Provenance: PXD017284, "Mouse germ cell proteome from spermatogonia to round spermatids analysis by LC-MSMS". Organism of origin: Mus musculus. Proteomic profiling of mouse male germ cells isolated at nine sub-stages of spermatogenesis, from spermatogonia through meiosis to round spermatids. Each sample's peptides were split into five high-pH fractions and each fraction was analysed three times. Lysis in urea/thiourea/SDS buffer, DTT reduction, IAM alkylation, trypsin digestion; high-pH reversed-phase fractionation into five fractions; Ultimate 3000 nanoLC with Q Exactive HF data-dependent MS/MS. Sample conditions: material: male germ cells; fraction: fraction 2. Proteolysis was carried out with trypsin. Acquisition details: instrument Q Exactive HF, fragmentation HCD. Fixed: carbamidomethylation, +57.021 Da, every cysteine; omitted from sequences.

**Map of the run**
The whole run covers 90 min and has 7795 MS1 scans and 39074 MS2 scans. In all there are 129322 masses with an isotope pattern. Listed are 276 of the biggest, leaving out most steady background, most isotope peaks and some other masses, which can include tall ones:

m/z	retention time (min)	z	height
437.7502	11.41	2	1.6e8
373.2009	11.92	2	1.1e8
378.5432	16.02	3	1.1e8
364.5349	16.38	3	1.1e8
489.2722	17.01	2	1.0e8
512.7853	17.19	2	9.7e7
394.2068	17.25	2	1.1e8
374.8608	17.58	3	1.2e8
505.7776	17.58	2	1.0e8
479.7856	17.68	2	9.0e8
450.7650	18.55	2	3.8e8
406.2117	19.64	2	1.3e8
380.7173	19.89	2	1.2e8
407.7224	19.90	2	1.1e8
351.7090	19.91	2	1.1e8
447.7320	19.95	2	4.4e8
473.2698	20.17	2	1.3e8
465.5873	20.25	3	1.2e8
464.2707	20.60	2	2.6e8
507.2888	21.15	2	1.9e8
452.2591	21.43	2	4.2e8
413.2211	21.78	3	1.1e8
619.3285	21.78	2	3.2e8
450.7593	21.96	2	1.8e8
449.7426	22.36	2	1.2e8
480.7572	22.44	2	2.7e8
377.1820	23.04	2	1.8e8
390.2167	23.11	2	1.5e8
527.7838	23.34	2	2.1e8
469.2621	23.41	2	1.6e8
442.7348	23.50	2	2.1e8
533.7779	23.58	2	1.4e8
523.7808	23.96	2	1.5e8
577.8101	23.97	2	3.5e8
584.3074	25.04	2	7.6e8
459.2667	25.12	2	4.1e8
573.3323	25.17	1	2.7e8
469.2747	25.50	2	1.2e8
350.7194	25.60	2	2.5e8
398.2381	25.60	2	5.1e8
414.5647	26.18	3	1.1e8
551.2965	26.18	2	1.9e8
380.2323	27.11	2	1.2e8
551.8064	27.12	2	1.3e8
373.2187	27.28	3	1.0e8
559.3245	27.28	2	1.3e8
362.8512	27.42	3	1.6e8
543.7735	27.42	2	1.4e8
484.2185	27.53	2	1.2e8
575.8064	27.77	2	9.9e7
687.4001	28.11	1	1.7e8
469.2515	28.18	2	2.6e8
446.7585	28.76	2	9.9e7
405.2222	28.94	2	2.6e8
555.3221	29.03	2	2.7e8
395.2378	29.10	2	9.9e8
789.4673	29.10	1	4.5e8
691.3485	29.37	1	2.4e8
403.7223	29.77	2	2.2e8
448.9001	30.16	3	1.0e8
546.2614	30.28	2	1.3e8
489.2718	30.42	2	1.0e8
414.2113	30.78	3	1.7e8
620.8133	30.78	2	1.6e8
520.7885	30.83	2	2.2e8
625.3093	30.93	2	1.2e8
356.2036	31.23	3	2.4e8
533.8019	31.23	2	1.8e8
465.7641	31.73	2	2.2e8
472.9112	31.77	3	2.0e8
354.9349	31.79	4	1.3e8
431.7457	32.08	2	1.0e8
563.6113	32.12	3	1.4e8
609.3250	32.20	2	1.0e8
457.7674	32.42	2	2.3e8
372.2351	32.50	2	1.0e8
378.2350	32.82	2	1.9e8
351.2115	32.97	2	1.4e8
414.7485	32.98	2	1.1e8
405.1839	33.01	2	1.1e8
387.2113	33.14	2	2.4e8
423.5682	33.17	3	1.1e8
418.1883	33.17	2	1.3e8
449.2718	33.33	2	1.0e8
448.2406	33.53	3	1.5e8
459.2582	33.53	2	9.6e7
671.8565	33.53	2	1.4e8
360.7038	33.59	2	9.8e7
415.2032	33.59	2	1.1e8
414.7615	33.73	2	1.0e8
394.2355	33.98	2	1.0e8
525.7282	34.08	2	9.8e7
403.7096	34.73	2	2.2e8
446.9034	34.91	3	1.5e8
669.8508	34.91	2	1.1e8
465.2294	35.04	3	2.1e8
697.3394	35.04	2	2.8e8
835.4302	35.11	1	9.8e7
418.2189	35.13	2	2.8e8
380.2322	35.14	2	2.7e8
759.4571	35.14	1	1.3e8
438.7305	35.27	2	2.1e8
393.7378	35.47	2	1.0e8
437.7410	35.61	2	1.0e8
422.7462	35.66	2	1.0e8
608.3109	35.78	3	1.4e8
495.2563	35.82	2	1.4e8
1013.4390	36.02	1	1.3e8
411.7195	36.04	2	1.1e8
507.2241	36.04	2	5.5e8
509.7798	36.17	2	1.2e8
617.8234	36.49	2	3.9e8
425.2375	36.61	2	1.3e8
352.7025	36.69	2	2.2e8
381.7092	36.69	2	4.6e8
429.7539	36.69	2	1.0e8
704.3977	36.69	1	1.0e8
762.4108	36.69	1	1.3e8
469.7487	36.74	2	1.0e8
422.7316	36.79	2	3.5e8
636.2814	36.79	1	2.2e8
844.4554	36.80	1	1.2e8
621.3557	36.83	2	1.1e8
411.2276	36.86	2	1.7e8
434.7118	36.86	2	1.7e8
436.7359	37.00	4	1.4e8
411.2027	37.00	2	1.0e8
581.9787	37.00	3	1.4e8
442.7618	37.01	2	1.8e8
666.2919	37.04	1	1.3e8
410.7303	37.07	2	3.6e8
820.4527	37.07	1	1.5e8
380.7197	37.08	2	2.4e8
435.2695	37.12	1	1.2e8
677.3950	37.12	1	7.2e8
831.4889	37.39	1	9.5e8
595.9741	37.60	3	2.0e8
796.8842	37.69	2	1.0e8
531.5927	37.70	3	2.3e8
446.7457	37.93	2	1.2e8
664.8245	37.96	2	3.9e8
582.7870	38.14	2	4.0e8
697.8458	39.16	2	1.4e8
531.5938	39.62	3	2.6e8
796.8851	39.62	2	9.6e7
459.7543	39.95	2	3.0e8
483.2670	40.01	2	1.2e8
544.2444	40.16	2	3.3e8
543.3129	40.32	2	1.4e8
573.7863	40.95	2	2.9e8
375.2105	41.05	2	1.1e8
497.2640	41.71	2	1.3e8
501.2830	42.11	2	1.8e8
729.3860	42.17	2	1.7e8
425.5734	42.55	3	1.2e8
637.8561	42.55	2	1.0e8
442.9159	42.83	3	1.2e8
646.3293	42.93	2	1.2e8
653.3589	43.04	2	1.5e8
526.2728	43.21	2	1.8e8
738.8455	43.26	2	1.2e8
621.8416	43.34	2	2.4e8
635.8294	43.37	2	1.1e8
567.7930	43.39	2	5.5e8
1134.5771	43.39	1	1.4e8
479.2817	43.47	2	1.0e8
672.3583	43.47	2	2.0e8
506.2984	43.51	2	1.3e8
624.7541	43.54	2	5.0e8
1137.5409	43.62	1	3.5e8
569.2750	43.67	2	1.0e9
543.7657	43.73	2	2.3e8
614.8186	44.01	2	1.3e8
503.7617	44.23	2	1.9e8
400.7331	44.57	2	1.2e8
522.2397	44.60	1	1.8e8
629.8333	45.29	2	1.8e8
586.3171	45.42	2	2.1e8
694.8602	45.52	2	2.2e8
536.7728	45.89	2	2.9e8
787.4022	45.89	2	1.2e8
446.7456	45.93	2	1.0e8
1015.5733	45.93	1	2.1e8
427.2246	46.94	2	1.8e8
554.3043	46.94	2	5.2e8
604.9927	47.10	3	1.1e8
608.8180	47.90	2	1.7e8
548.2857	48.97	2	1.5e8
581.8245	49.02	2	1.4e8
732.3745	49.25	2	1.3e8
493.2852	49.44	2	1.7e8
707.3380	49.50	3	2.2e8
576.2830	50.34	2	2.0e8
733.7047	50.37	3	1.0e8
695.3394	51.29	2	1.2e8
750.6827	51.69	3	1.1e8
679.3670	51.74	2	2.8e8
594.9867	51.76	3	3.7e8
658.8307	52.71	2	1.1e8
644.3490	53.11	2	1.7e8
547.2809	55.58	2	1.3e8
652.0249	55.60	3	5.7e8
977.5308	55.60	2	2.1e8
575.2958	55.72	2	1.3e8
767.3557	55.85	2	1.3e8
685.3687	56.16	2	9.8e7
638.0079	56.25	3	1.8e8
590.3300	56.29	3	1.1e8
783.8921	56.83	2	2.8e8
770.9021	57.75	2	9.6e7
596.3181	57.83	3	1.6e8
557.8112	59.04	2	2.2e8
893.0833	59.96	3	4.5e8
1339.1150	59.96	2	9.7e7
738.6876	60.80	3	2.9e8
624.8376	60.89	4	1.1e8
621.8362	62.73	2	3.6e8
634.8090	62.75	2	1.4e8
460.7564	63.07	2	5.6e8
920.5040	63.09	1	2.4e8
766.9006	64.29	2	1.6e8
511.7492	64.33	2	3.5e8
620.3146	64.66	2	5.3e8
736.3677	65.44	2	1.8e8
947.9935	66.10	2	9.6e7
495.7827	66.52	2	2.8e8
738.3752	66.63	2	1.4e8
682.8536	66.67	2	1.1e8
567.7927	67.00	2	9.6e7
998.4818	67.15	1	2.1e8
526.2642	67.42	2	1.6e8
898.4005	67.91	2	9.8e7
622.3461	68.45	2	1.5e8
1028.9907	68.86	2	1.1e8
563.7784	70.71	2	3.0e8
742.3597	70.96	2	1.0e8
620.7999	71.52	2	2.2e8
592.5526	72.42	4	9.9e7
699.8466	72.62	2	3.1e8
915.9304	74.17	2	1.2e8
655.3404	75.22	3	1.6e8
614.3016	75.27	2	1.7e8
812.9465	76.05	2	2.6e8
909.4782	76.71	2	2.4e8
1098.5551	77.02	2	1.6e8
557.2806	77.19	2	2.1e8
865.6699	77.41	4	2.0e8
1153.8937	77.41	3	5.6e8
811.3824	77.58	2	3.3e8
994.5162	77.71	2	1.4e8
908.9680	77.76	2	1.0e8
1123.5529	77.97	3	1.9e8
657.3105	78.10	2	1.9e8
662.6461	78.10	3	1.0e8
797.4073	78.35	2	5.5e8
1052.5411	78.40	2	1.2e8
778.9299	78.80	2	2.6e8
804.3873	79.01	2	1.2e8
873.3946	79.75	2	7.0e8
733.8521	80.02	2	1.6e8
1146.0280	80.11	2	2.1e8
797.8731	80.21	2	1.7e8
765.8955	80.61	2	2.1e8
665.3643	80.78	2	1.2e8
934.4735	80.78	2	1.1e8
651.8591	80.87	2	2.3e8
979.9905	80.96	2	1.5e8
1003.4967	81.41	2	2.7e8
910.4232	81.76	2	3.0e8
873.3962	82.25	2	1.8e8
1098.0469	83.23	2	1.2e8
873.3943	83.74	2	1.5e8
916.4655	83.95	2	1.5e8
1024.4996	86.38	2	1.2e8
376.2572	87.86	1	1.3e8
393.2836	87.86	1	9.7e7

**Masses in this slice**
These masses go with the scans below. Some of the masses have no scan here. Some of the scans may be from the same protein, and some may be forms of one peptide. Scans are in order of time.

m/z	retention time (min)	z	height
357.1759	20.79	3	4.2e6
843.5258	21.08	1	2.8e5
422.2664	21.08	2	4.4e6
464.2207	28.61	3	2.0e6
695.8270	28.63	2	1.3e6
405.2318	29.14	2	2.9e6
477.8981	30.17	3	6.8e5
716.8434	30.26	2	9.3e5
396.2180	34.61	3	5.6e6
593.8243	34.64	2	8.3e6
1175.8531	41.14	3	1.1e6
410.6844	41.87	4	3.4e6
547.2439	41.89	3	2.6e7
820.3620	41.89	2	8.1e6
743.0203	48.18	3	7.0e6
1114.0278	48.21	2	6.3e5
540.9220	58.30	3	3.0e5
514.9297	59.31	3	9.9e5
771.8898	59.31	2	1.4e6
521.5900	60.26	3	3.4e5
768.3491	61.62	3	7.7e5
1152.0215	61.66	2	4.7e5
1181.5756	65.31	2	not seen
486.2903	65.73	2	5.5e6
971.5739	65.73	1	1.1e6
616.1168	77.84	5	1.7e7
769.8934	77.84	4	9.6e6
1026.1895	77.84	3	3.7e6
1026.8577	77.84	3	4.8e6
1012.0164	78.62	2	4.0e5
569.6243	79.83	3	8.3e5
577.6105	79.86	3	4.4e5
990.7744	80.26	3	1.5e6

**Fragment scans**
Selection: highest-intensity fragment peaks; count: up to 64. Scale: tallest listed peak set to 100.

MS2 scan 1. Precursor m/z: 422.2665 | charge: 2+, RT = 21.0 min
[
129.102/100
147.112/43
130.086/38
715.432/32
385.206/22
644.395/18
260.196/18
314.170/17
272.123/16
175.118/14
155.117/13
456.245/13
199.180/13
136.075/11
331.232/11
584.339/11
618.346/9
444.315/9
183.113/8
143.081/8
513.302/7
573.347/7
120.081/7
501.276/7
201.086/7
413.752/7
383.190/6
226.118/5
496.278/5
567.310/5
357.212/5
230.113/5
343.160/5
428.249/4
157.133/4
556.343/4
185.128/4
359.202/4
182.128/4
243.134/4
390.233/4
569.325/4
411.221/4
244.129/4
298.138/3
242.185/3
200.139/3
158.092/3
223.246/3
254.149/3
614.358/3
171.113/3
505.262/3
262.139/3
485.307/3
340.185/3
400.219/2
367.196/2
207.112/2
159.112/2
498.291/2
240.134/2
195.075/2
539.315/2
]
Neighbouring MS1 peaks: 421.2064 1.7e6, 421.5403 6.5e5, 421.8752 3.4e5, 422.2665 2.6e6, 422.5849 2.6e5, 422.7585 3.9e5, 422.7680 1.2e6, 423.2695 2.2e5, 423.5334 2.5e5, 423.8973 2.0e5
Candidates, best first:
1. KAAELALK [confident]
From: Proteasome adapter and scaffold protein ECM29 (Ecpas, Q6PDI5)
Labelled peaks:
- 129.10: y1-H2O
- 147.11: y1
- 130.09: y1-NH3
- 715.43: y7
- 385.21: AAEL internal
- 644.40: y6
- 260.20: y2
- 314.17: AEL internal
- 272.12: AAE internal
- 331.23: y3
- 584.34: b6
- 444.32: y4
- 183.11: b2-NH3
- 513.30: b5
- 413.75: p-NH3++
- 383.19: b4-NH3
- 496.28: b5-NH3
- 567.31: b6-NH3
- 556.34: a6
- 182.13: b2-H2O
- 242.19: y2-H2O
- 200.14: b2
- 254.15: b3-NH3
- 485.31: a5
- 400.22: b4

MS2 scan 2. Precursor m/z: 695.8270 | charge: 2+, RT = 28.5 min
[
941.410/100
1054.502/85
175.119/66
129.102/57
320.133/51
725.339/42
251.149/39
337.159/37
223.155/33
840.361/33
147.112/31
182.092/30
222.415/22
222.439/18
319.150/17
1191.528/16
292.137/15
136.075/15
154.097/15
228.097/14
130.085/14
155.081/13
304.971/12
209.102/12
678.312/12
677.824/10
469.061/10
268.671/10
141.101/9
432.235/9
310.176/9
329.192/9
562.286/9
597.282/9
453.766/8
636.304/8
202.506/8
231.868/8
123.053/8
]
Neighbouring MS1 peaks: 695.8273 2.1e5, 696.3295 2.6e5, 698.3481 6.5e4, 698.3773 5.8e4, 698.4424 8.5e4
Candidates, best first:
1. QAHLTN(+0.98)QYMQR [confident]
From: Polyadenylate-binding protein 1 (Pabpc1, P29341)
Labelled peaks:
- 941.41: y7
- 1054.50: y8
- 175.12: y1
- 320.13: b3-NH3
- 725.34: y5
- 251.15: HL internal
- 337.16: b3
- 223.16: HL-CO internal
- 840.36: y6
- 182.09: b2-H2O
- 319.15: b3-H2O
- 136.08: imm(Y)
- 209.10: AH internal
- 432.24: b4-H2O
- 597.28: y4

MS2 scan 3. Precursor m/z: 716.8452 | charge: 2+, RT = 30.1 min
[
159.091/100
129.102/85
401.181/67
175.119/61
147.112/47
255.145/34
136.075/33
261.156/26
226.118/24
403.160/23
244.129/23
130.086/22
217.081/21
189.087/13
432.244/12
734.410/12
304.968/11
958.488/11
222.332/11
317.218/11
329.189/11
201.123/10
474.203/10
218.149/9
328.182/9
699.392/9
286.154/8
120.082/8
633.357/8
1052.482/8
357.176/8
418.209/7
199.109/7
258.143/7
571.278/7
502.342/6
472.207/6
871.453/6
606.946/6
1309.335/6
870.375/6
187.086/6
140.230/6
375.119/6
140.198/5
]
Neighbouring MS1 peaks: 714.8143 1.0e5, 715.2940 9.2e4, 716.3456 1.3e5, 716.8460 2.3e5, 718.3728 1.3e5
Candidates, best first:
1. SEWASHTASLTNK with an M+1 precursor [confident]
From: Spindle assembly abnormal protein 6 homolog (Sass6, Q80UK7)
Labelled peaks:
- 159.09: imm(W)
- 129.10: y1-H2O
- 147.11: y1
- 261.16: y2
- 403.16: b3
- 244.13: y2-NH3
- 130.09: y1-NH3
- 217.08: b2
- 189.09: a2
- 734.41: y7
- 958.49: y9
- 201.12: SL internal
- 474.20: b4
- 633.36: y6
- 1052.48: b10-H2O
- 871.45: y8
- 870.38: b8

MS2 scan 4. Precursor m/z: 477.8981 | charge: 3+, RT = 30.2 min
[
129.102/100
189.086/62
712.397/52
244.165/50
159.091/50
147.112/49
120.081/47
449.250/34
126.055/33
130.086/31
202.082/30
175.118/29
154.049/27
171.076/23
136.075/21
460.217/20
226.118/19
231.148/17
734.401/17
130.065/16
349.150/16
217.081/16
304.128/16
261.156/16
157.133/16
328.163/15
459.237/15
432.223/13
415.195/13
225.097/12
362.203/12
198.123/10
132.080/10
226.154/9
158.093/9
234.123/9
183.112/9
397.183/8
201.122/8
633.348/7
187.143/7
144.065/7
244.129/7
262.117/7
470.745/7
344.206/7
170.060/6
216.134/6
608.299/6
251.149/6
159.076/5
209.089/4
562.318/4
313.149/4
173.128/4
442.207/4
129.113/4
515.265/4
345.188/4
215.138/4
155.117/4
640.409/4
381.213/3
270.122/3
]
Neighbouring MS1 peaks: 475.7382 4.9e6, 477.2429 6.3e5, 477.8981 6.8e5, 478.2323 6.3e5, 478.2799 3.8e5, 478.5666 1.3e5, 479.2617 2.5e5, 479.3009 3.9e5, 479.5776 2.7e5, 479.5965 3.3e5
Candidates, best first:
1. SEWASHTASLTNK [confident]
From: Spindle assembly abnormal protein 6 homolog (Sass6, Q80UK7)
Labelled peaks:
- 129.10: y1-H2O
- 189.09: a2
- 159.09: imm(W)
- 147.11: y1
- 130.09: y1-NH3
- 734.40: y7
- 217.08: b2
- 261.16: y2
- 362.20: y3
- 397.18: ASHT internal
- 633.35: y6
- 244.13: y2-NH3
- 470.75: y9-H2O++
- 562.32: y5
- 515.27: y10++

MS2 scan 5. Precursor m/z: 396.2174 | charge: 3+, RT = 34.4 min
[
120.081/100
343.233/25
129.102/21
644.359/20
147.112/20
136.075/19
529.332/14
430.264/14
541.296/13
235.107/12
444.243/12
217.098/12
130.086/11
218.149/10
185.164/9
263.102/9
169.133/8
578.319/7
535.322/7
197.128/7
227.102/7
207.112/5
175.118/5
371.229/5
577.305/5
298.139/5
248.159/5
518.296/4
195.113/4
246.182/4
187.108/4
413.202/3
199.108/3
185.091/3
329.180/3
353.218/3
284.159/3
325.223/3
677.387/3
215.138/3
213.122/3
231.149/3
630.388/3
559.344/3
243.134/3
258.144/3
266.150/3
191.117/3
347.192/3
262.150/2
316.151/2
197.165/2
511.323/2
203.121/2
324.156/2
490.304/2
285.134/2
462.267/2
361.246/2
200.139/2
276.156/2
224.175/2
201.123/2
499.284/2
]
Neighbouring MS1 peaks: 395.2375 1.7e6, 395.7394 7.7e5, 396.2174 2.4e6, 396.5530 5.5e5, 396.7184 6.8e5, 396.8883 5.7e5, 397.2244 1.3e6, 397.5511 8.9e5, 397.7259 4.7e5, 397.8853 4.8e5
Candidates, best first:
1. KIEFQPPEAK [confident]
From: (E3-independent) E2 ubiquitin-conjugating enzyme UBE2O (Ube2o, Q6ZPJ3)
Labelled peaks:
- 120.08: imm(F)
- 343.23: a3
- 129.10: y1-H2O
- 147.11: y1
- 541.30: y5
- 444.24: y4
- 130.09: y1-NH3
- 218.15: y2
- 227.10: PE internal
- 371.23: b3
- 298.14: PEA internal
- 518.30: b4
- 195.11: PP internal
- 199.11: PE-CO internal
- 329.18: y3-H2O
- 353.22: b3-H2O
- 215.14: IE-CO internal
- 243.13: IE internal
- 347.19: y3
- 324.16: PPE internal
- 490.30: a4
- 200.14: y2-H2O
- 224.18: b2-H2O
- 201.12: y2-NH3

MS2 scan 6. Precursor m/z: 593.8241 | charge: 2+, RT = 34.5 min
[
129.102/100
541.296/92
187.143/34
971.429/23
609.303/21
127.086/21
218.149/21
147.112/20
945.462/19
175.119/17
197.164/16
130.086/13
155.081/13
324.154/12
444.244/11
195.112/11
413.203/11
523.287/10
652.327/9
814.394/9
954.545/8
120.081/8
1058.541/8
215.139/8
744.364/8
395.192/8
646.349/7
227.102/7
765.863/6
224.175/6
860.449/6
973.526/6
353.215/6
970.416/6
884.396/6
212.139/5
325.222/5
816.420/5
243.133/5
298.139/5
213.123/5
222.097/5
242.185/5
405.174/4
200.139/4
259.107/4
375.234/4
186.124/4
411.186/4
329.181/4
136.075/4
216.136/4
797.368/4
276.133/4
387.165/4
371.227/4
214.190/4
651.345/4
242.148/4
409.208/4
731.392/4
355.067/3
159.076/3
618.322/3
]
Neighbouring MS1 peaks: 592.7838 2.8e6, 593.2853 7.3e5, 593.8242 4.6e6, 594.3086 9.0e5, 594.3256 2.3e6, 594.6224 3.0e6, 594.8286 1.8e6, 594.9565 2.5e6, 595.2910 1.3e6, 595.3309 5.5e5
The same neutral mass as scan 5, in a different charge state and at about the same time. The peaks in common include that scan's b3, y1, y2, y4 and y5.
Candidates, best first:
1. KIEFQPPEAK [confident]
From: (E3-independent) E2 ubiquitin-conjugating enzyme UBE2O (Ube2o, Q6ZPJ3)
Labelled peaks:
- 129.10: y1-H2O
- 541.30: y5
- 218.15: y2
- 147.11: y1
- 945.46: y8
- 130.09: y1-NH3
- 324.15: PPE internal
- 444.24: y4
- 523.29: y5-H2O
- 652.33: y6-NH3
- 120.08: imm(F)
- 1058.54: y9
- 395.19: PPEA internal
- 646.35: b5
- 224.18: b2-H2O
- 353.22: b3-H2O
- 816.42: y7
- 298.14: PEA internal
- 242.19: b2
- 405.17: EFQ internal
- 200.14: y2-H2O
- 329.18: y3-H2O
- 387.17: EFQ-H2O internal
- 371.23: b3
- 214.19: a2
- 651.35: y6-H2O

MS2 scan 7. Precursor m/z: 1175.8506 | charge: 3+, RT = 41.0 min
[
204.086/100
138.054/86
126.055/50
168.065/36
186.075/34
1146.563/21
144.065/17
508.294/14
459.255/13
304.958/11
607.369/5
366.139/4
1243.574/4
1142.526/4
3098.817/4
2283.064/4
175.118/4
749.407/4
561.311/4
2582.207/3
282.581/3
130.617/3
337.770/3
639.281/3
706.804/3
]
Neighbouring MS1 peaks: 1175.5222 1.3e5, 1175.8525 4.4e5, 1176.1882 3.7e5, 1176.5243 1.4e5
Candidates, best first: unidentified

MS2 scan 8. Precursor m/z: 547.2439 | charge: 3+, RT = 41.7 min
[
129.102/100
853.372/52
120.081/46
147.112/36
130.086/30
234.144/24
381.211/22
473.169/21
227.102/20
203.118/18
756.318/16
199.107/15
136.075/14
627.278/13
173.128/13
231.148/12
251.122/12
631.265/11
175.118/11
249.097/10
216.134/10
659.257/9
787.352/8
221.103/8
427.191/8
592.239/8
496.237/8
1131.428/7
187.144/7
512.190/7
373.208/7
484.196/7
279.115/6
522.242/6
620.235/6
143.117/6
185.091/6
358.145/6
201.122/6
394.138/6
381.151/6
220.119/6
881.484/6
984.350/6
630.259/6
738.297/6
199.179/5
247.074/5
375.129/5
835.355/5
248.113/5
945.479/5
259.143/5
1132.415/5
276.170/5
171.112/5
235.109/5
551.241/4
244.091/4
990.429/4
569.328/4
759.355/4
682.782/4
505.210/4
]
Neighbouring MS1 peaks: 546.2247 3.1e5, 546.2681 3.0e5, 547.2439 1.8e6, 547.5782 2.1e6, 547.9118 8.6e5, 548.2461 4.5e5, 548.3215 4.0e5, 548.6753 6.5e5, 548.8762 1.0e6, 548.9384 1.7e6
Candidates, best first:
1. KFMDQHPEMDFSK [confident]
From: Nuclear migration protein nudC (Nudc, O35685)
Labelled peaks:
- 129.10: y1-H2O
- 853.37: y7
- 120.08: imm(F)
- 147.11: y1
- 130.09: y1-NH3
- 234.14: y2
- 381.21: y3
- 473.17: PEMD internal
- 227.10: PE internal
- 756.32: y6
- 199.11: PE-CO internal
- 627.28: y5
- 251.12: FM-CO internal
- 216.13: y2-H2O
- 787.35: b6
- 427.19: y7++
- 496.24: y4
- 512.19: MDQH internal
- 279.12: FM internal
- 620.24: PEMDF internal
- 381.15: DQH internal
- 630.26: b10++
- 247.07: MD internal
- 375.13: MDQ internal
- 835.36: y7-H2O
- 259.14: b2-NH3
- 276.17: b2
- 244.09: DQ internal
- 990.43: y8
- 759.36: a6
- 682.78: y11++
- 505.21: b4-NH3

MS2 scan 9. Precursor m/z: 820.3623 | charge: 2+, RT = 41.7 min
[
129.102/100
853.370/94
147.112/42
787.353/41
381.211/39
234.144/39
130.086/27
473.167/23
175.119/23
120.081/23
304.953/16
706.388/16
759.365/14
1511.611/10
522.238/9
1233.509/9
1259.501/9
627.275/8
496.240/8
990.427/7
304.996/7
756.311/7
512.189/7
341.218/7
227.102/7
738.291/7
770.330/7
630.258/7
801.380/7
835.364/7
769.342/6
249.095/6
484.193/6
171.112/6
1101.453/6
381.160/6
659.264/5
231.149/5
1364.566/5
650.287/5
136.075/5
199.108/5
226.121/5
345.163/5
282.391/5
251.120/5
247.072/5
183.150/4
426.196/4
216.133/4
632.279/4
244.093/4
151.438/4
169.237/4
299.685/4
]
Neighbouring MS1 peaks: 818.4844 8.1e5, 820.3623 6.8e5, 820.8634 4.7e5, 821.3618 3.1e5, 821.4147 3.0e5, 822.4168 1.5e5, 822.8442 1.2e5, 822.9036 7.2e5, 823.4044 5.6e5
The same neutral mass as scan 8, in a different charge state and at about the same time. Recurring here: scan 8's y1, y2, y3, y4, y5, y6, y7 and y8.
Candidates, best first:
1. KFMDQHPEMDFSK [confident]
From: Nuclear migration protein nudC (Nudc, O35685)
Labelled peaks:
- 129.10: y1-H2O
- 853.37: y7
- 147.11: y1
- 787.35: b6
- 381.21: y3
- 234.14: y2
- 130.09: y1-NH3
- 473.17: PEMD internal
- 120.08: imm(F)
- 1511.61: y12
- 522.24: b4
- 1233.51: y10
- 1259.50: b10
- 627.28: y5
- 496.24: y4
- 990.43: y8
- 756.31: y6
- 512.19: MDQH internal
- 227.10: PE internal
- 738.29: b12-H2O++
- 770.33: b6-NH3
- 630.26: b10++
- 835.36: y7-H2O
- 769.34: b6-H2O
- 1101.45: y9-NH3
- 1364.57: y11
- 650.29: b5
- 199.11: PE-CO internal
- 247.07: MD internal
- 216.13: y2-H2O
- 632.28: b5-H2O
- 244.09: DQ internal

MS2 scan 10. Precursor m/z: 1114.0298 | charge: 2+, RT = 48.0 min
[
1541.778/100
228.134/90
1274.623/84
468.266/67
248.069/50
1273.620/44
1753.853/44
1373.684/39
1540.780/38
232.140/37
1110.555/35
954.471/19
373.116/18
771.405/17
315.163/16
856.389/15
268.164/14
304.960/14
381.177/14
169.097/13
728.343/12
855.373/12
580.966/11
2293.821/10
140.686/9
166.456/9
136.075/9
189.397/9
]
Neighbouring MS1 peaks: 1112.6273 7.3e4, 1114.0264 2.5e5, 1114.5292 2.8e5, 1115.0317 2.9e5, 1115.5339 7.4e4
Candidates, best first:
1. VQSCPDPAVYGVVQSGDHVGR [probable]
From: (E3-independent) E2 ubiquitin-conjugating enzyme UBE2O (Ube2o, Q6ZPJ3)
Labelled peaks:
- 228.13: b2
- 468.27: y4
- 248.07: SC internal
- 1273.62: y12
- 1540.78: y15
- 232.14: y2
- 1110.56: y11
- 954.47: y9
- 373.12: CPD internal
- 315.16: b3
- 268.16: PAV internal
- 381.18: PDPA internal
- 169.10: PA internal
- 855.37: b8
- 136.08: imm(Y)

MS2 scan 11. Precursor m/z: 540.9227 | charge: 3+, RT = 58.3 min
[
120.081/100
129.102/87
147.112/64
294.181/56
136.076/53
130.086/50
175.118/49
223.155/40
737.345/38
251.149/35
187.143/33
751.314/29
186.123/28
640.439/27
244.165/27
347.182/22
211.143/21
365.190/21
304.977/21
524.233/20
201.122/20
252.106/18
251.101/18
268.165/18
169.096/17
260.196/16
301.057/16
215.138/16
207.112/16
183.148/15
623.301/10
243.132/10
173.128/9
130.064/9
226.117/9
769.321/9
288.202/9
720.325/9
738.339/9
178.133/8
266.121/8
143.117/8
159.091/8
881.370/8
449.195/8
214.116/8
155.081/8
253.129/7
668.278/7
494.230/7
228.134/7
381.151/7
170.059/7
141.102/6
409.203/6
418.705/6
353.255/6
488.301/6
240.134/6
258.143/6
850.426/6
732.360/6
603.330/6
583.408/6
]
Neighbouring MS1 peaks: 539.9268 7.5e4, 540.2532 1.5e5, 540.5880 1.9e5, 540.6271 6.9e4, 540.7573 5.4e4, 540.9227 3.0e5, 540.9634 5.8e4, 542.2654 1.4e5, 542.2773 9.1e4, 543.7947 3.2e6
Candidates, best first: unknown

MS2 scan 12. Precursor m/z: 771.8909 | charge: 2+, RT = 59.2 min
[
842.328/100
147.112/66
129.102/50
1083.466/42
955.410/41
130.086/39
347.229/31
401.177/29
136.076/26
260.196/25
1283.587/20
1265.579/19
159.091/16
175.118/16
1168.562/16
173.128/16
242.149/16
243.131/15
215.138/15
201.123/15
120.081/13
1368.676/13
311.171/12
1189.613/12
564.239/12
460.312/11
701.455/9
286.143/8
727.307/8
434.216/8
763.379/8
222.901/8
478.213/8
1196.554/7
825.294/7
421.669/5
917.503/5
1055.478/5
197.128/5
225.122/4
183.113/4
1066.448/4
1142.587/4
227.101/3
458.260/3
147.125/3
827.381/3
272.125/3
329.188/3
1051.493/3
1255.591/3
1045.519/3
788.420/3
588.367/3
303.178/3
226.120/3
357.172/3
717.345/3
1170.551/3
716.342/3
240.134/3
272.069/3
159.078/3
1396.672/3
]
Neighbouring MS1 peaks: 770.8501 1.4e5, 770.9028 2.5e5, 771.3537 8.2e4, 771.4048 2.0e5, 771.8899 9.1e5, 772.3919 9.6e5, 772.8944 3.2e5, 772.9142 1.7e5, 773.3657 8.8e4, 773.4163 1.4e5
Candidates, best first:
1. REDYYDIQLSIK [confident]
From: Ubiquitin carboxyl-terminal hydrolase 7 (Usp7, Q6A4J8)
Labelled peaks:
- 842.33: b6
- 147.11: y1
- 129.10: y1-H2O
- 1083.47: b8
- 955.41: b7
- 130.09: y1-NH3
- 347.23: y3
- 401.18: b3
- 136.08: imm(Y)
- 260.20: y2
- 1283.59: b10
- 1265.58: b10-H2O
- 1168.56: a9
- 173.13: LS-CO internal
- 242.15: IQ internal
- 201.12: LS internal
- 1368.68: y11-H2O
- 564.24: b4
- 460.31: y4
- 701.46: y6
- 727.31: b5
- 763.38: p-NH3++
- 478.21: b7++
- 1196.55: b9
- 825.29: b6-NH3
- 421.67: b6++
- 1055.48: a8
- 183.11: LS-H2O internal
- 1066.45: b8-NH3
- 1255.59: a10
- 588.37: y5
- 1396.67: b11

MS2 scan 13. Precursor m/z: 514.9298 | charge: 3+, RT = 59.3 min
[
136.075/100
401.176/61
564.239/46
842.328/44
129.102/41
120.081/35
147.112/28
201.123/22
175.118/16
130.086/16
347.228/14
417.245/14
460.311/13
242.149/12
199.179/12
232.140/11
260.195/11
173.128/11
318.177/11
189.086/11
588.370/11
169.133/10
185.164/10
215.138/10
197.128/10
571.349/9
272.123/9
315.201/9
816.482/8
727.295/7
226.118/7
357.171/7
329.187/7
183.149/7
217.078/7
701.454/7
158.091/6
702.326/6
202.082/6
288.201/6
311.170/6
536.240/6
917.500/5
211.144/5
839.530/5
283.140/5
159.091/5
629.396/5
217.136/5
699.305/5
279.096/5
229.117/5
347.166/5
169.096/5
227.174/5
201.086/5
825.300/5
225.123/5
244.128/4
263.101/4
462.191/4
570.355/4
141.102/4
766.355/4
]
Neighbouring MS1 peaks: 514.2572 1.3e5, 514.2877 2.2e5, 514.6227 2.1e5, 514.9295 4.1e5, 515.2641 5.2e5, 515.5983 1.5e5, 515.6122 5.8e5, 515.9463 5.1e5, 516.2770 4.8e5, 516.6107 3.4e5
Same neutral mass as scan 12, at another charge and at about the same time. Recurring here: that scan's b5, b6, y1, y2, y3, y4, y5 and y6.
Candidates, best first:
1. REDYYDIQLSIK [confident]
From: Ubiquitin carboxyl-terminal hydrolase 7 (Usp7, Q6A4J8)
Labelled peaks:
- 136.08: imm(Y)
- 401.18: b3
- 564.24: b4
- 842.33: b6
- 129.10: y1-H2O
- 147.11: y1
- 201.12: LS internal
- 130.09: y1-NH3
- 347.23: y3
- 460.31: y4
- 242.15: IQ internal
- 260.20: y2
- 173.13: LS-CO internal
- 588.37: y5
- 571.35: y5-NH3
- 816.48: y7
- 727.30: b5
- 701.45: y6
- 699.31: a5
- 279.10: DY internal
- 229.12: DI internal
- 825.30: b6-NH3
- 570.36: y5-H2O
Likely also present: SEEDKIPLLVVGNK [z=3] - y3 318.18, y4 417.25, y6 629.40, b6 702.33, y8 839.53

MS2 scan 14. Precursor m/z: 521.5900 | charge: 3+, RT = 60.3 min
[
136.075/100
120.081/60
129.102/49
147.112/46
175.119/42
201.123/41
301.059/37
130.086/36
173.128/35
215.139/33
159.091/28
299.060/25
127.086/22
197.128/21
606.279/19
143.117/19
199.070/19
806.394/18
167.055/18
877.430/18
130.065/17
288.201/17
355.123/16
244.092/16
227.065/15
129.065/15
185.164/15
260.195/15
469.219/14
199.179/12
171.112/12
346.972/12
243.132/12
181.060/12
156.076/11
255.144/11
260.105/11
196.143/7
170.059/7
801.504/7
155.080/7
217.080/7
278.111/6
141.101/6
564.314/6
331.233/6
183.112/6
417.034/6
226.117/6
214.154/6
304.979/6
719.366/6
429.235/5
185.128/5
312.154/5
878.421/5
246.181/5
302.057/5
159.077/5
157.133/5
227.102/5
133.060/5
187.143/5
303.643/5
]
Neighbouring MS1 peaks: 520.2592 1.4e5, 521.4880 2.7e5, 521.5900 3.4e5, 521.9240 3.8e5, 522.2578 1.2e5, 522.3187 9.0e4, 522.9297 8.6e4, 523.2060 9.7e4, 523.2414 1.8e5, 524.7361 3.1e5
Candidates, best first:
1. EDQLSLASIHYMR [confident]
From: Intraflagellar transport protein 56 (Ift56, Q8BS45)
Labelled peaks:
- 136.08: imm(Y)
- 175.12: y1
- 606.28: y4
- 806.39: y6
- 877.43: y7
- 355.12: b3-H2O
- 227.07: b2-H2O
- 469.22: y3
- 217.08: a2
- 719.37: y5
- 303.64: y4++

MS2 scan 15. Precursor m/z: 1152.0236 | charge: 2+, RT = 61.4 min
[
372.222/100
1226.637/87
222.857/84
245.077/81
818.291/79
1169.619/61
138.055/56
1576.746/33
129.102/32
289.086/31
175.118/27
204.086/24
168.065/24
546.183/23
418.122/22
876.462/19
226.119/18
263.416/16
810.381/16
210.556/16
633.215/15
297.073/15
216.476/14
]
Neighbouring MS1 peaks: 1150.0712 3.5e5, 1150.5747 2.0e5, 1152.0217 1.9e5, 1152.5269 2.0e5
Candidates, best first:
1. (+42.01)-MDEQSQGMQGPPVTQFQPQK [probable]
From: Serine/threonine-protein kinase Nek7 (Nek7, Q9ES74)
Labelled peaks:
- 372.22: y3
- 1226.64: y11
- 245.08: DE internal
- 818.29: b7
- 1169.62: y10
- 129.10: y1-H2O
- 289.09: b2
- 546.18: b4
- 418.12: b3
- 876.46: y7
- 226.12: QP internal
- 633.22: b5

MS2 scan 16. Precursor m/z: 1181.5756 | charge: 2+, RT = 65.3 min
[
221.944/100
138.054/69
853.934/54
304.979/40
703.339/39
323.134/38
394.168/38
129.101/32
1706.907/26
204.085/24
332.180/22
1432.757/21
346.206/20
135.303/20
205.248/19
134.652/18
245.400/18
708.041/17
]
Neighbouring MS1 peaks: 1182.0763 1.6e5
Candidates, best first:
1. (-17.03)-QNPAFDPAEARPTPALPMEAQK [possible]
From: Chromosome alignment-maintaining phosphoprotein 1 (Champ1, Q8K327), if the peptide is right
Labelled peaks:
- 853.93: y16++
- 703.34: y6
- 323.13: b3
- 394.17: b4
- 129.10: y1-H2O
- 1706.91: y16
- 346.21: y3

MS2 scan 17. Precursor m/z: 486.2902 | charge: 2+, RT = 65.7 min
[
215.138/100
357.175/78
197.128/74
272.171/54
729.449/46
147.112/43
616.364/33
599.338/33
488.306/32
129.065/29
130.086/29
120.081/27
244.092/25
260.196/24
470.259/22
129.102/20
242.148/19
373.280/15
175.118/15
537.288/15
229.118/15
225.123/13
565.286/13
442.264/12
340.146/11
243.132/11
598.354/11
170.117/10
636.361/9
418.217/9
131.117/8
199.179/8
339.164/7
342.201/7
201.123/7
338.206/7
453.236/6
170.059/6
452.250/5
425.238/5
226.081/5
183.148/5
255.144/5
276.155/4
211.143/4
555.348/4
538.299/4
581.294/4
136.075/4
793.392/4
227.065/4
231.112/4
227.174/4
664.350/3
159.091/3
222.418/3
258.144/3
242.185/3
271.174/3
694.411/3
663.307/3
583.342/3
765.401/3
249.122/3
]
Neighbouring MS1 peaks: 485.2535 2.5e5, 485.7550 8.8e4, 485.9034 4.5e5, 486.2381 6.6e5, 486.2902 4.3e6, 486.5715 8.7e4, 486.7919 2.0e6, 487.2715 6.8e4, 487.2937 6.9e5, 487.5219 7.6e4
Candidates, best first:
1. EILQDLIK [confident]
From: Proteasome adapter and scaffold protein ECM29 (Ecpas, Q6PDI5)
Labelled peaks:
- 215.14: a2
- 357.18: LQD internal
- 729.45: y6
- 147.11: y1
- 616.36: y5
- 599.34: y5-NH3
- 488.31: y4
- 130.09: y1-NH3
- 260.20: y2
- 470.26: ILQD internal
- 129.10: y1-H2O
- 373.28: y3
- 225.12: b2-H2O
- 243.13: b2
- 598.35: y5-H2O
- 342.20: DLI internal
- 338.21: b3-H2O
- 581.29: b5-H2O
- 242.19: y2-H2O
Likely also present: RGFGFVEFEDPR [z=3] - y1 175.12, y2 272.17, b4 418.22, b5 565.29, y5 663.31, b6 664.35, b7 793.39

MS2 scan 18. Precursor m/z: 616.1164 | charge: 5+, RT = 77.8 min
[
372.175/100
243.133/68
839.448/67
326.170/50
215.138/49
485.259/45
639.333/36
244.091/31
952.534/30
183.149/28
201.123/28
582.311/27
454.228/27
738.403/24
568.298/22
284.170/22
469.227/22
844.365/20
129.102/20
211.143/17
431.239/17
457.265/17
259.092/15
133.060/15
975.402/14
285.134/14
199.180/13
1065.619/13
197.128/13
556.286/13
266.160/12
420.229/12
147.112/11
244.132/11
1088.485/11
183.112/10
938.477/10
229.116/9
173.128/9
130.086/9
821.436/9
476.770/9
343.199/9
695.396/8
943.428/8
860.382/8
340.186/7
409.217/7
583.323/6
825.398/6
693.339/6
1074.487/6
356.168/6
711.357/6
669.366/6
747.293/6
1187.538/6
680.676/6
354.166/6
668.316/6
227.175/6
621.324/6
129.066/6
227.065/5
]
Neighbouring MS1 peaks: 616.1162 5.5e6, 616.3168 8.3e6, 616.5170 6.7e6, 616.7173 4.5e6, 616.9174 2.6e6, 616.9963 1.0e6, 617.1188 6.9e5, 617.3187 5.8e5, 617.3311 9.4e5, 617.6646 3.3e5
Candidates, best first:
1. IEEIPLDQVDIDKENEMLITVAHFHK [confident]
From: Ubiquitin carboxyl-terminal hydrolase 7 (Usp7, Q6A4J8)
Labelled peaks:
- 372.18: b3
- 243.13: b2
- 839.45: y7
- 326.17: PLD internal
- 215.14: a2
- 485.26: b4
- 639.33: y5
- 244.09: DQ internal
- 952.53: y8
- 183.15: IP-CO internal
- 201.12: TV internal
- 582.31: b5
- 454.23: PLDQ internal
- 738.40: y6
- 568.30: y4
- 284.17: y2
- 469.23: EEIP internal
- 129.10: y1-H2O
- 211.14: IP internal
- 431.24: y3
- 457.27: a4
- 259.09: EE internal
- 285.13: HF internal
- 199.18: LI-CO internal
- 1065.62: y9
- 266.16: y2-H2O
- 420.23: y7++
- 147.11: y1
- 183.11: TV-H2O internal
- 938.48: b8
- 229.12: LD internal
- 173.13: TV-CO internal
- 130.09: y1-NH3
- 821.44: y7-H2O
- 476.77: y8++
- 695.40: b6
- 340.19: EIP internal
- 409.22: TVAH internal
- 356.17: AHF internal
- 680.68: y17+++
- 354.17: b3-H2O
- 227.18: LI internal

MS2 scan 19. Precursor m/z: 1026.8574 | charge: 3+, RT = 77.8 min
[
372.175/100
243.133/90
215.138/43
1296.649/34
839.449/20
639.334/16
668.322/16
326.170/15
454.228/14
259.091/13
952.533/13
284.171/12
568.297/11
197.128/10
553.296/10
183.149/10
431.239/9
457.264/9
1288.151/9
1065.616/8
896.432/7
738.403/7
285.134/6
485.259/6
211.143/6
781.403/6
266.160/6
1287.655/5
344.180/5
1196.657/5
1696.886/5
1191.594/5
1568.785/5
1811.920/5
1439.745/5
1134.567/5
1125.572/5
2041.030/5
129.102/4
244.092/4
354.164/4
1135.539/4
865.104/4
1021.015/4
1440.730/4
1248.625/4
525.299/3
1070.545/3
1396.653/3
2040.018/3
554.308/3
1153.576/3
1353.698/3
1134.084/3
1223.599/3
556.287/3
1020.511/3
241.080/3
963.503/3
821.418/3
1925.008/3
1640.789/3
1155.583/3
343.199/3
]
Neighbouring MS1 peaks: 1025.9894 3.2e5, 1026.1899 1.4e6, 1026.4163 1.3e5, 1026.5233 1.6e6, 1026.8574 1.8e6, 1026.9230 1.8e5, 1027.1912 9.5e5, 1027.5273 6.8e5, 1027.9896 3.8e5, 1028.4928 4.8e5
Candidates, best first:
1. IEEIPLDQVDIDKENEMLITVAHFHK with an M+2 precursor [confident]
From: Ubiquitin carboxyl-terminal hydrolase 7 (Usp7, Q6A4J8)
Labelled peaks:
- 372.18: b3
- 243.13: b2
- 215.14: a2
- 1296.65: y22++
- 839.45: y7
- 639.33: y5
- 668.32: PLDQVD internal
- 326.17: PLD internal
- 454.23: PLDQ internal
- 259.09: EE internal
- 952.53: y8
- 284.17: y2
- 568.30: y4
- 553.30: PLDQV internal
- 183.15: IP-CO internal
- 431.24: y3
- 457.26: a4
- 1288.15: y22-NH3++
- 1065.62: y9
- 738.40: y6
- 285.13: HF internal
- 485.26: b4
- 211.14: IP internal
- 266.16: y2-H2O
- 1287.66: y22-H2O++
- 344.18: a3
- 1196.66: y10
- 1696.89: y14
- 1191.59: y20++
- 1568.79: y13
- 1811.92: y15
- 1439.75: y12
- 1134.57: b10-H2O
- 1125.57: y19-NH3++
- 2041.03: y17 iso1
- 129.10: y1-H2O
- 244.09: DQ internal
- 354.16: b3-H2O
- 1135.54: b10-NH3
- 1021.02: y17++ iso1
- 1248.63: b11-NH3
- 2040.02: y17
- 1134.08: y19++
- 1020.51: y17++
- 241.08: EE-H2O internal

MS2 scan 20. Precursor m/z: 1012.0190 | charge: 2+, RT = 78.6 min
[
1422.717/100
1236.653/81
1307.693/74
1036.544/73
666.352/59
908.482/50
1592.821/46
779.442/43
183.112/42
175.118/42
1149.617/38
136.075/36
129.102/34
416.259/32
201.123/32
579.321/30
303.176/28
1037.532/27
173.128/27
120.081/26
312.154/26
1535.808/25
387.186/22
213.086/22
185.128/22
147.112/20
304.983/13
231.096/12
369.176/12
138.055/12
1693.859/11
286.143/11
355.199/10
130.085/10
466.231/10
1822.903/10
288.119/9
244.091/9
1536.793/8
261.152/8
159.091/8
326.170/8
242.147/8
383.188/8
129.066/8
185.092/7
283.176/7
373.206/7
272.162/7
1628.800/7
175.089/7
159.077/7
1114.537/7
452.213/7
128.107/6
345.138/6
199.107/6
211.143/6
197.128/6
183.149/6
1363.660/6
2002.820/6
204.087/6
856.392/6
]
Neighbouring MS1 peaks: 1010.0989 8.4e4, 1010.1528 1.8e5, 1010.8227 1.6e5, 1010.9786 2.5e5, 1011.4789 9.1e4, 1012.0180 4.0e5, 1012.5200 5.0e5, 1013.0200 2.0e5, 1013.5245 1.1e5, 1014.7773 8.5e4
Candidates, best first:
1. VTETGLDASLQELSYLQR [confident]
From: F-box/LRR-repeat protein 12 (Fbxl12, Q9EPX5)
Labelled peaks:
- 1422.72: y12
- 1236.65: y10
- 1307.69: y11
- 1036.54: y8
- 666.35: y5
- 908.48: y7
- 1592.82: y14
- 779.44: y6
- 183.11: b2-H2O
- 175.12: y1
- 1149.62: y9
- 136.08: imm(Y)
- 416.26: y3
- 201.12: b2
- 579.32: y4
- 303.18: y2
- 173.13: a2
- 312.15: b3-H2O
- 1535.81: y13
- 387.19: TGLD internal
- 213.09: TE-H2O internal
- 231.10: TE internal
- 1693.86: y15
- 1822.90: y16
- 288.12: ETG internal
- 242.15: LQ internal
- 272.16: TGL internal
- 159.08: TG internal
- 856.39: b9-H2O

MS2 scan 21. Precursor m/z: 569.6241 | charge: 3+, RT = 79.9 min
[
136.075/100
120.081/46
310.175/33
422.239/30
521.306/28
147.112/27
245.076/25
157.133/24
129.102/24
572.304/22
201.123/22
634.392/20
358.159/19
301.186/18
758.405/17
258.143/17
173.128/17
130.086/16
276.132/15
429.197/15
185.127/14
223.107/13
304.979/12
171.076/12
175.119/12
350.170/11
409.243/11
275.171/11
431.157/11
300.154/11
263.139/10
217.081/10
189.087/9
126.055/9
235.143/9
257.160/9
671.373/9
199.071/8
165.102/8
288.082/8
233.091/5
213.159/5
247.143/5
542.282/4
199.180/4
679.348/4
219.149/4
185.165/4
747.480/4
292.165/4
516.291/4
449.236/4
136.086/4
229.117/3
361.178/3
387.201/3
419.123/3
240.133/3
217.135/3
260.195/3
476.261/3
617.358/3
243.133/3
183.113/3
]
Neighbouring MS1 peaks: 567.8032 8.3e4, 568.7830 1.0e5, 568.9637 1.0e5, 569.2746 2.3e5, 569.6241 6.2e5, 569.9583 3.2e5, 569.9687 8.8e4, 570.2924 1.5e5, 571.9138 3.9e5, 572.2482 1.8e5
Candidates, best first:
1. ALDELMDGDIIVFQK [confident]
From: Ubiquitin carboxyl-terminal hydrolase 7 (Usp7, Q6A4J8)
Labelled peaks:
- 120.08: imm(F)
- 422.24: y3
- 521.31: y4
- 147.11: y1
- 157.13: a2
- 129.10: y1-H2O
- 634.39: y5
- 358.16: LDE internal
- 258.14: y2-NH3
- 130.09: y1-NH3
- 429.20: b4
- 185.13: b2
- 275.17: y2
- 300.15: b3
- 257.16: y2-H2O
- 288.08: DGD internal
- 542.28: b5
- 747.48: y6
- 419.12: MDGD internal
- 617.36: y5-NH3
Likely also present: ESYSVYVYK [z=2] - b2 217.08, y2 310.18, y3 409.24, y4 572.30, y5 671.37, y6 758.41

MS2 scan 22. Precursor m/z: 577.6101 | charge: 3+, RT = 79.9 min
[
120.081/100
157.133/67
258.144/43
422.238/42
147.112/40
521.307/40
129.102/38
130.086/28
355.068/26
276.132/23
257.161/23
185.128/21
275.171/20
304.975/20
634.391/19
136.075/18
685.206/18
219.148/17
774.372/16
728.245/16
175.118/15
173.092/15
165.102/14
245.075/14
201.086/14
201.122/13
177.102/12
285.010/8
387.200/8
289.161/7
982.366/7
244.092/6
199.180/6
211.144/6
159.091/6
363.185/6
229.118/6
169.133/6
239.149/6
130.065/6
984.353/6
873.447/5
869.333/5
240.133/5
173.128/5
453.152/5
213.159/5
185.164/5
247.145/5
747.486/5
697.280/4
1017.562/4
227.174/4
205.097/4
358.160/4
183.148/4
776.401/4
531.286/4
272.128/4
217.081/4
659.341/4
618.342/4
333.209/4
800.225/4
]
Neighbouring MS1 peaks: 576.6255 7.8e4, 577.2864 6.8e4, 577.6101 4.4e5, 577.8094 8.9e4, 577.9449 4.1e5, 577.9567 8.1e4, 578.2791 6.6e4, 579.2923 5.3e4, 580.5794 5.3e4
Relative to scan 21, the neutral mass is about 23.96 Da heavier. Recurring here: scan 21's b2, y1, y2, y3, y4 and y5. Shifted by that mass: that scan's b4 to 453.15.
Candidates, best first:
1. ALDELMDGDIIVFQK plus an aluminium ion in place of three protons (+23.958 Da), site not determined [probable]
From: Ubiquitin carboxyl-terminal hydrolase 7 (Usp7, Q6A4J8)
Labelled peaks:
- 120.08: imm(F)
- 157.13: a2
- 258.14: y2-NH3
- 422.24: y3
- 147.11: y1
- 521.31: y4
- 129.10: y1-H2O
- 130.09: y1-NH3
- 276.13: FQ internal
- 257.16: y2-H2O
- 185.13: b2
- 275.17: y2
- 634.39: y5
- 219.15: VF-CO internal
- 201.12: DI-CO internal
- 199.18: II-CO internal
- 229.12: DI internal
- 984.35: b9
- 869.33: b8
- 453.15: b4
- 213.16: IV internal
- 185.16: IV-CO internal
- 247.15: VF internal
- 697.28: b6
- 227.17: II internal

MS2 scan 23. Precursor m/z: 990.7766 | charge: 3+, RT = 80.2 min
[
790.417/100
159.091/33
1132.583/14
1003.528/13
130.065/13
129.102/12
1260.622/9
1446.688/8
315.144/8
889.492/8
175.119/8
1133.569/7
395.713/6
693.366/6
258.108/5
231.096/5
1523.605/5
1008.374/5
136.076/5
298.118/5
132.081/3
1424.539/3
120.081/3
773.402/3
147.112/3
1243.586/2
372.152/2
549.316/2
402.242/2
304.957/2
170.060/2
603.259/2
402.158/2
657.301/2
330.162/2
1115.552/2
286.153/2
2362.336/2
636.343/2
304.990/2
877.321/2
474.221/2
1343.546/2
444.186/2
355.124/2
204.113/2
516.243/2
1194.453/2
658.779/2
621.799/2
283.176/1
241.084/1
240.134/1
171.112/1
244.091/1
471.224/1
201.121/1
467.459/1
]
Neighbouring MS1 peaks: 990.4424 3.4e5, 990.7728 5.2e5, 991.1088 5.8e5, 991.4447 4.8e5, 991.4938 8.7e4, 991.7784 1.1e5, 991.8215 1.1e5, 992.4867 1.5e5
Candidates, best first:
1. SEKEECNMWTEVWQENVPGSFGGIR with an M+1 precursor [confident]
From: Proteasome adapter and scaffold protein ECM29 (Ecpas, Q6PDI5)
Labelled peaks:
- 790.42: y8
- 159.09: imm(W)
- 1132.58: y11
- 1003.53: y10
- 1260.62: y12
- 1446.69: y13
- 315.14: WQ internal
- 889.49: y9
- 175.12: y1
- 395.71: y8++
- 693.37: y7
- 258.11: QE internal
- 231.10: TE internal
- 1523.61: b12
- 1008.37: b8
- 1424.54: b11
- 120.08: imm(F)
- 773.40: y14++
- 1243.59: y12-NH3
- 372.15: QEN internal
- 549.32: y5
- 402.24: y4
- 603.26: b5
- 330.16: TEV internal
- 1115.55: y11-NH3
- 286.15: VW internal
- 636.34: y6
- 877.32: b7
- 474.22: b4
- 444.19: WQE internal
- 516.24: WTEV internal
- 1194.45: b9
- 171.11: GI internal
- 244.09: EN internal

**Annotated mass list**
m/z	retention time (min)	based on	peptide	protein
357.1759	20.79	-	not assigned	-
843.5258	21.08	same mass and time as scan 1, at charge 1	KAAELALK	Ecpas
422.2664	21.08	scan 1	KAAELALK	Ecpas
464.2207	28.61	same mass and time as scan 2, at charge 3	QAHLTN(+0.98)QYMQR	Pabpc1
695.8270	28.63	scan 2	QAHLTN(+0.98)QYMQR	Pabpc1
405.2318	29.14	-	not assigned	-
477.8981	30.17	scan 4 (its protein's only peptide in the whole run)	SEWASHTASLTNK	Sass6 (rests on one peptide)
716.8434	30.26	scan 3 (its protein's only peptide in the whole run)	SEWASHTASLTNK with an M+1 precursor	Sass6 (rests on one peptide)
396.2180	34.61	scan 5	KIEFQPPEAK	Ube2o
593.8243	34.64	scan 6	KIEFQPPEAK	Ube2o
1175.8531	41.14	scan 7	not assigned	-
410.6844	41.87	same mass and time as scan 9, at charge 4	KFMDQHPEMDFSK	Nudc
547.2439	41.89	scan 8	KFMDQHPEMDFSK	Nudc
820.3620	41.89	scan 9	KFMDQHPEMDFSK	Nudc
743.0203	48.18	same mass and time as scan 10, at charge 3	VQSCPDPAVYGVVQSGDHVGR	Ube2o
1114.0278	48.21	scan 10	VQSCPDPAVYGVVQSGDHVGR	Ube2o
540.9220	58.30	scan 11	not assigned	-
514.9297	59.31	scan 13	REDYYDIQLSIK	Usp7
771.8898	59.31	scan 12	REDYYDIQLSIK	Usp7
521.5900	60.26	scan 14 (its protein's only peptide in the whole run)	EDQLSLASIHYMR	Ift56 (rests on one peptide)
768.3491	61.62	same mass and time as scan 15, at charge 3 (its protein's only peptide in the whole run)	(+42.01)-MDEQSQGMQGPPVTQFQPQK	Nek7 (rests on one peptide)
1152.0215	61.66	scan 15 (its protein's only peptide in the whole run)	(+42.01)-MDEQSQGMQGPPVTQFQPQK	Nek7 (rests on one peptide)
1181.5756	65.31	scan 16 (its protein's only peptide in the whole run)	(-17.03)-QNPAFDPAEARPTPALPMEAQK (uncertain)	Champ1, if the peptide is right (rests on one peptide)
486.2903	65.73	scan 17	EILQDLIK	Ecpas
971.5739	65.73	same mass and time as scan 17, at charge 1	EILQDLIK	Ecpas
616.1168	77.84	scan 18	IEEIPLDQVDIDKENEMLITVAHFHK	Usp7
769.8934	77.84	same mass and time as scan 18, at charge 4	IEEIPLDQVDIDKENEMLITVAHFHK	Usp7
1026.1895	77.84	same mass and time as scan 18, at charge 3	IEEIPLDQVDIDKENEMLITVAHFHK	Usp7
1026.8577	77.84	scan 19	IEEIPLDQVDIDKENEMLITVAHFHK with an M+2 precursor	Usp7
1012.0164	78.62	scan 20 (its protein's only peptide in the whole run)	VTETGLDASLQELSYLQR	Fbxl12 (rests on one peptide)
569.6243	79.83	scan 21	ALDELMDGDIIVFQK	Usp7
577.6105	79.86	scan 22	ALDELMDGDIIVFQK with an aluminium ion in place of three protons (+23.958 Da) (unlocalised)	Usp7
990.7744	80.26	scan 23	SEKEECNMWTEVWQENVPGSFGGIR with an M+1 precursor	Ecpas

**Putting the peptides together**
- Scans 1, 17 and 23: 3 peptides of Proteasome adapter and scaffold protein ECM29 (Ecpas, Q6PDI5). These scans cover residues 1157-1164, 1217-1224 and 1493-1517 of its 1840 residues.
- Scans 5, 6 and 10: 2 peptides of (E3-independent) E2 ubiquitin-conjugating enzyme UBE2O (Ube2o, Q6ZPJ3). These scans cover residues 590-610 and 940-949 of its 1288 residues.
- Scans 12, 13, 18, 19, 21 and 22: 3 peptides of Ubiquitin carboxyl-terminal hydrolase 7 (Usp7, Q6A4J8). These scans cover residues 345-356, 757-771 and 973-998 of its 1103 residues.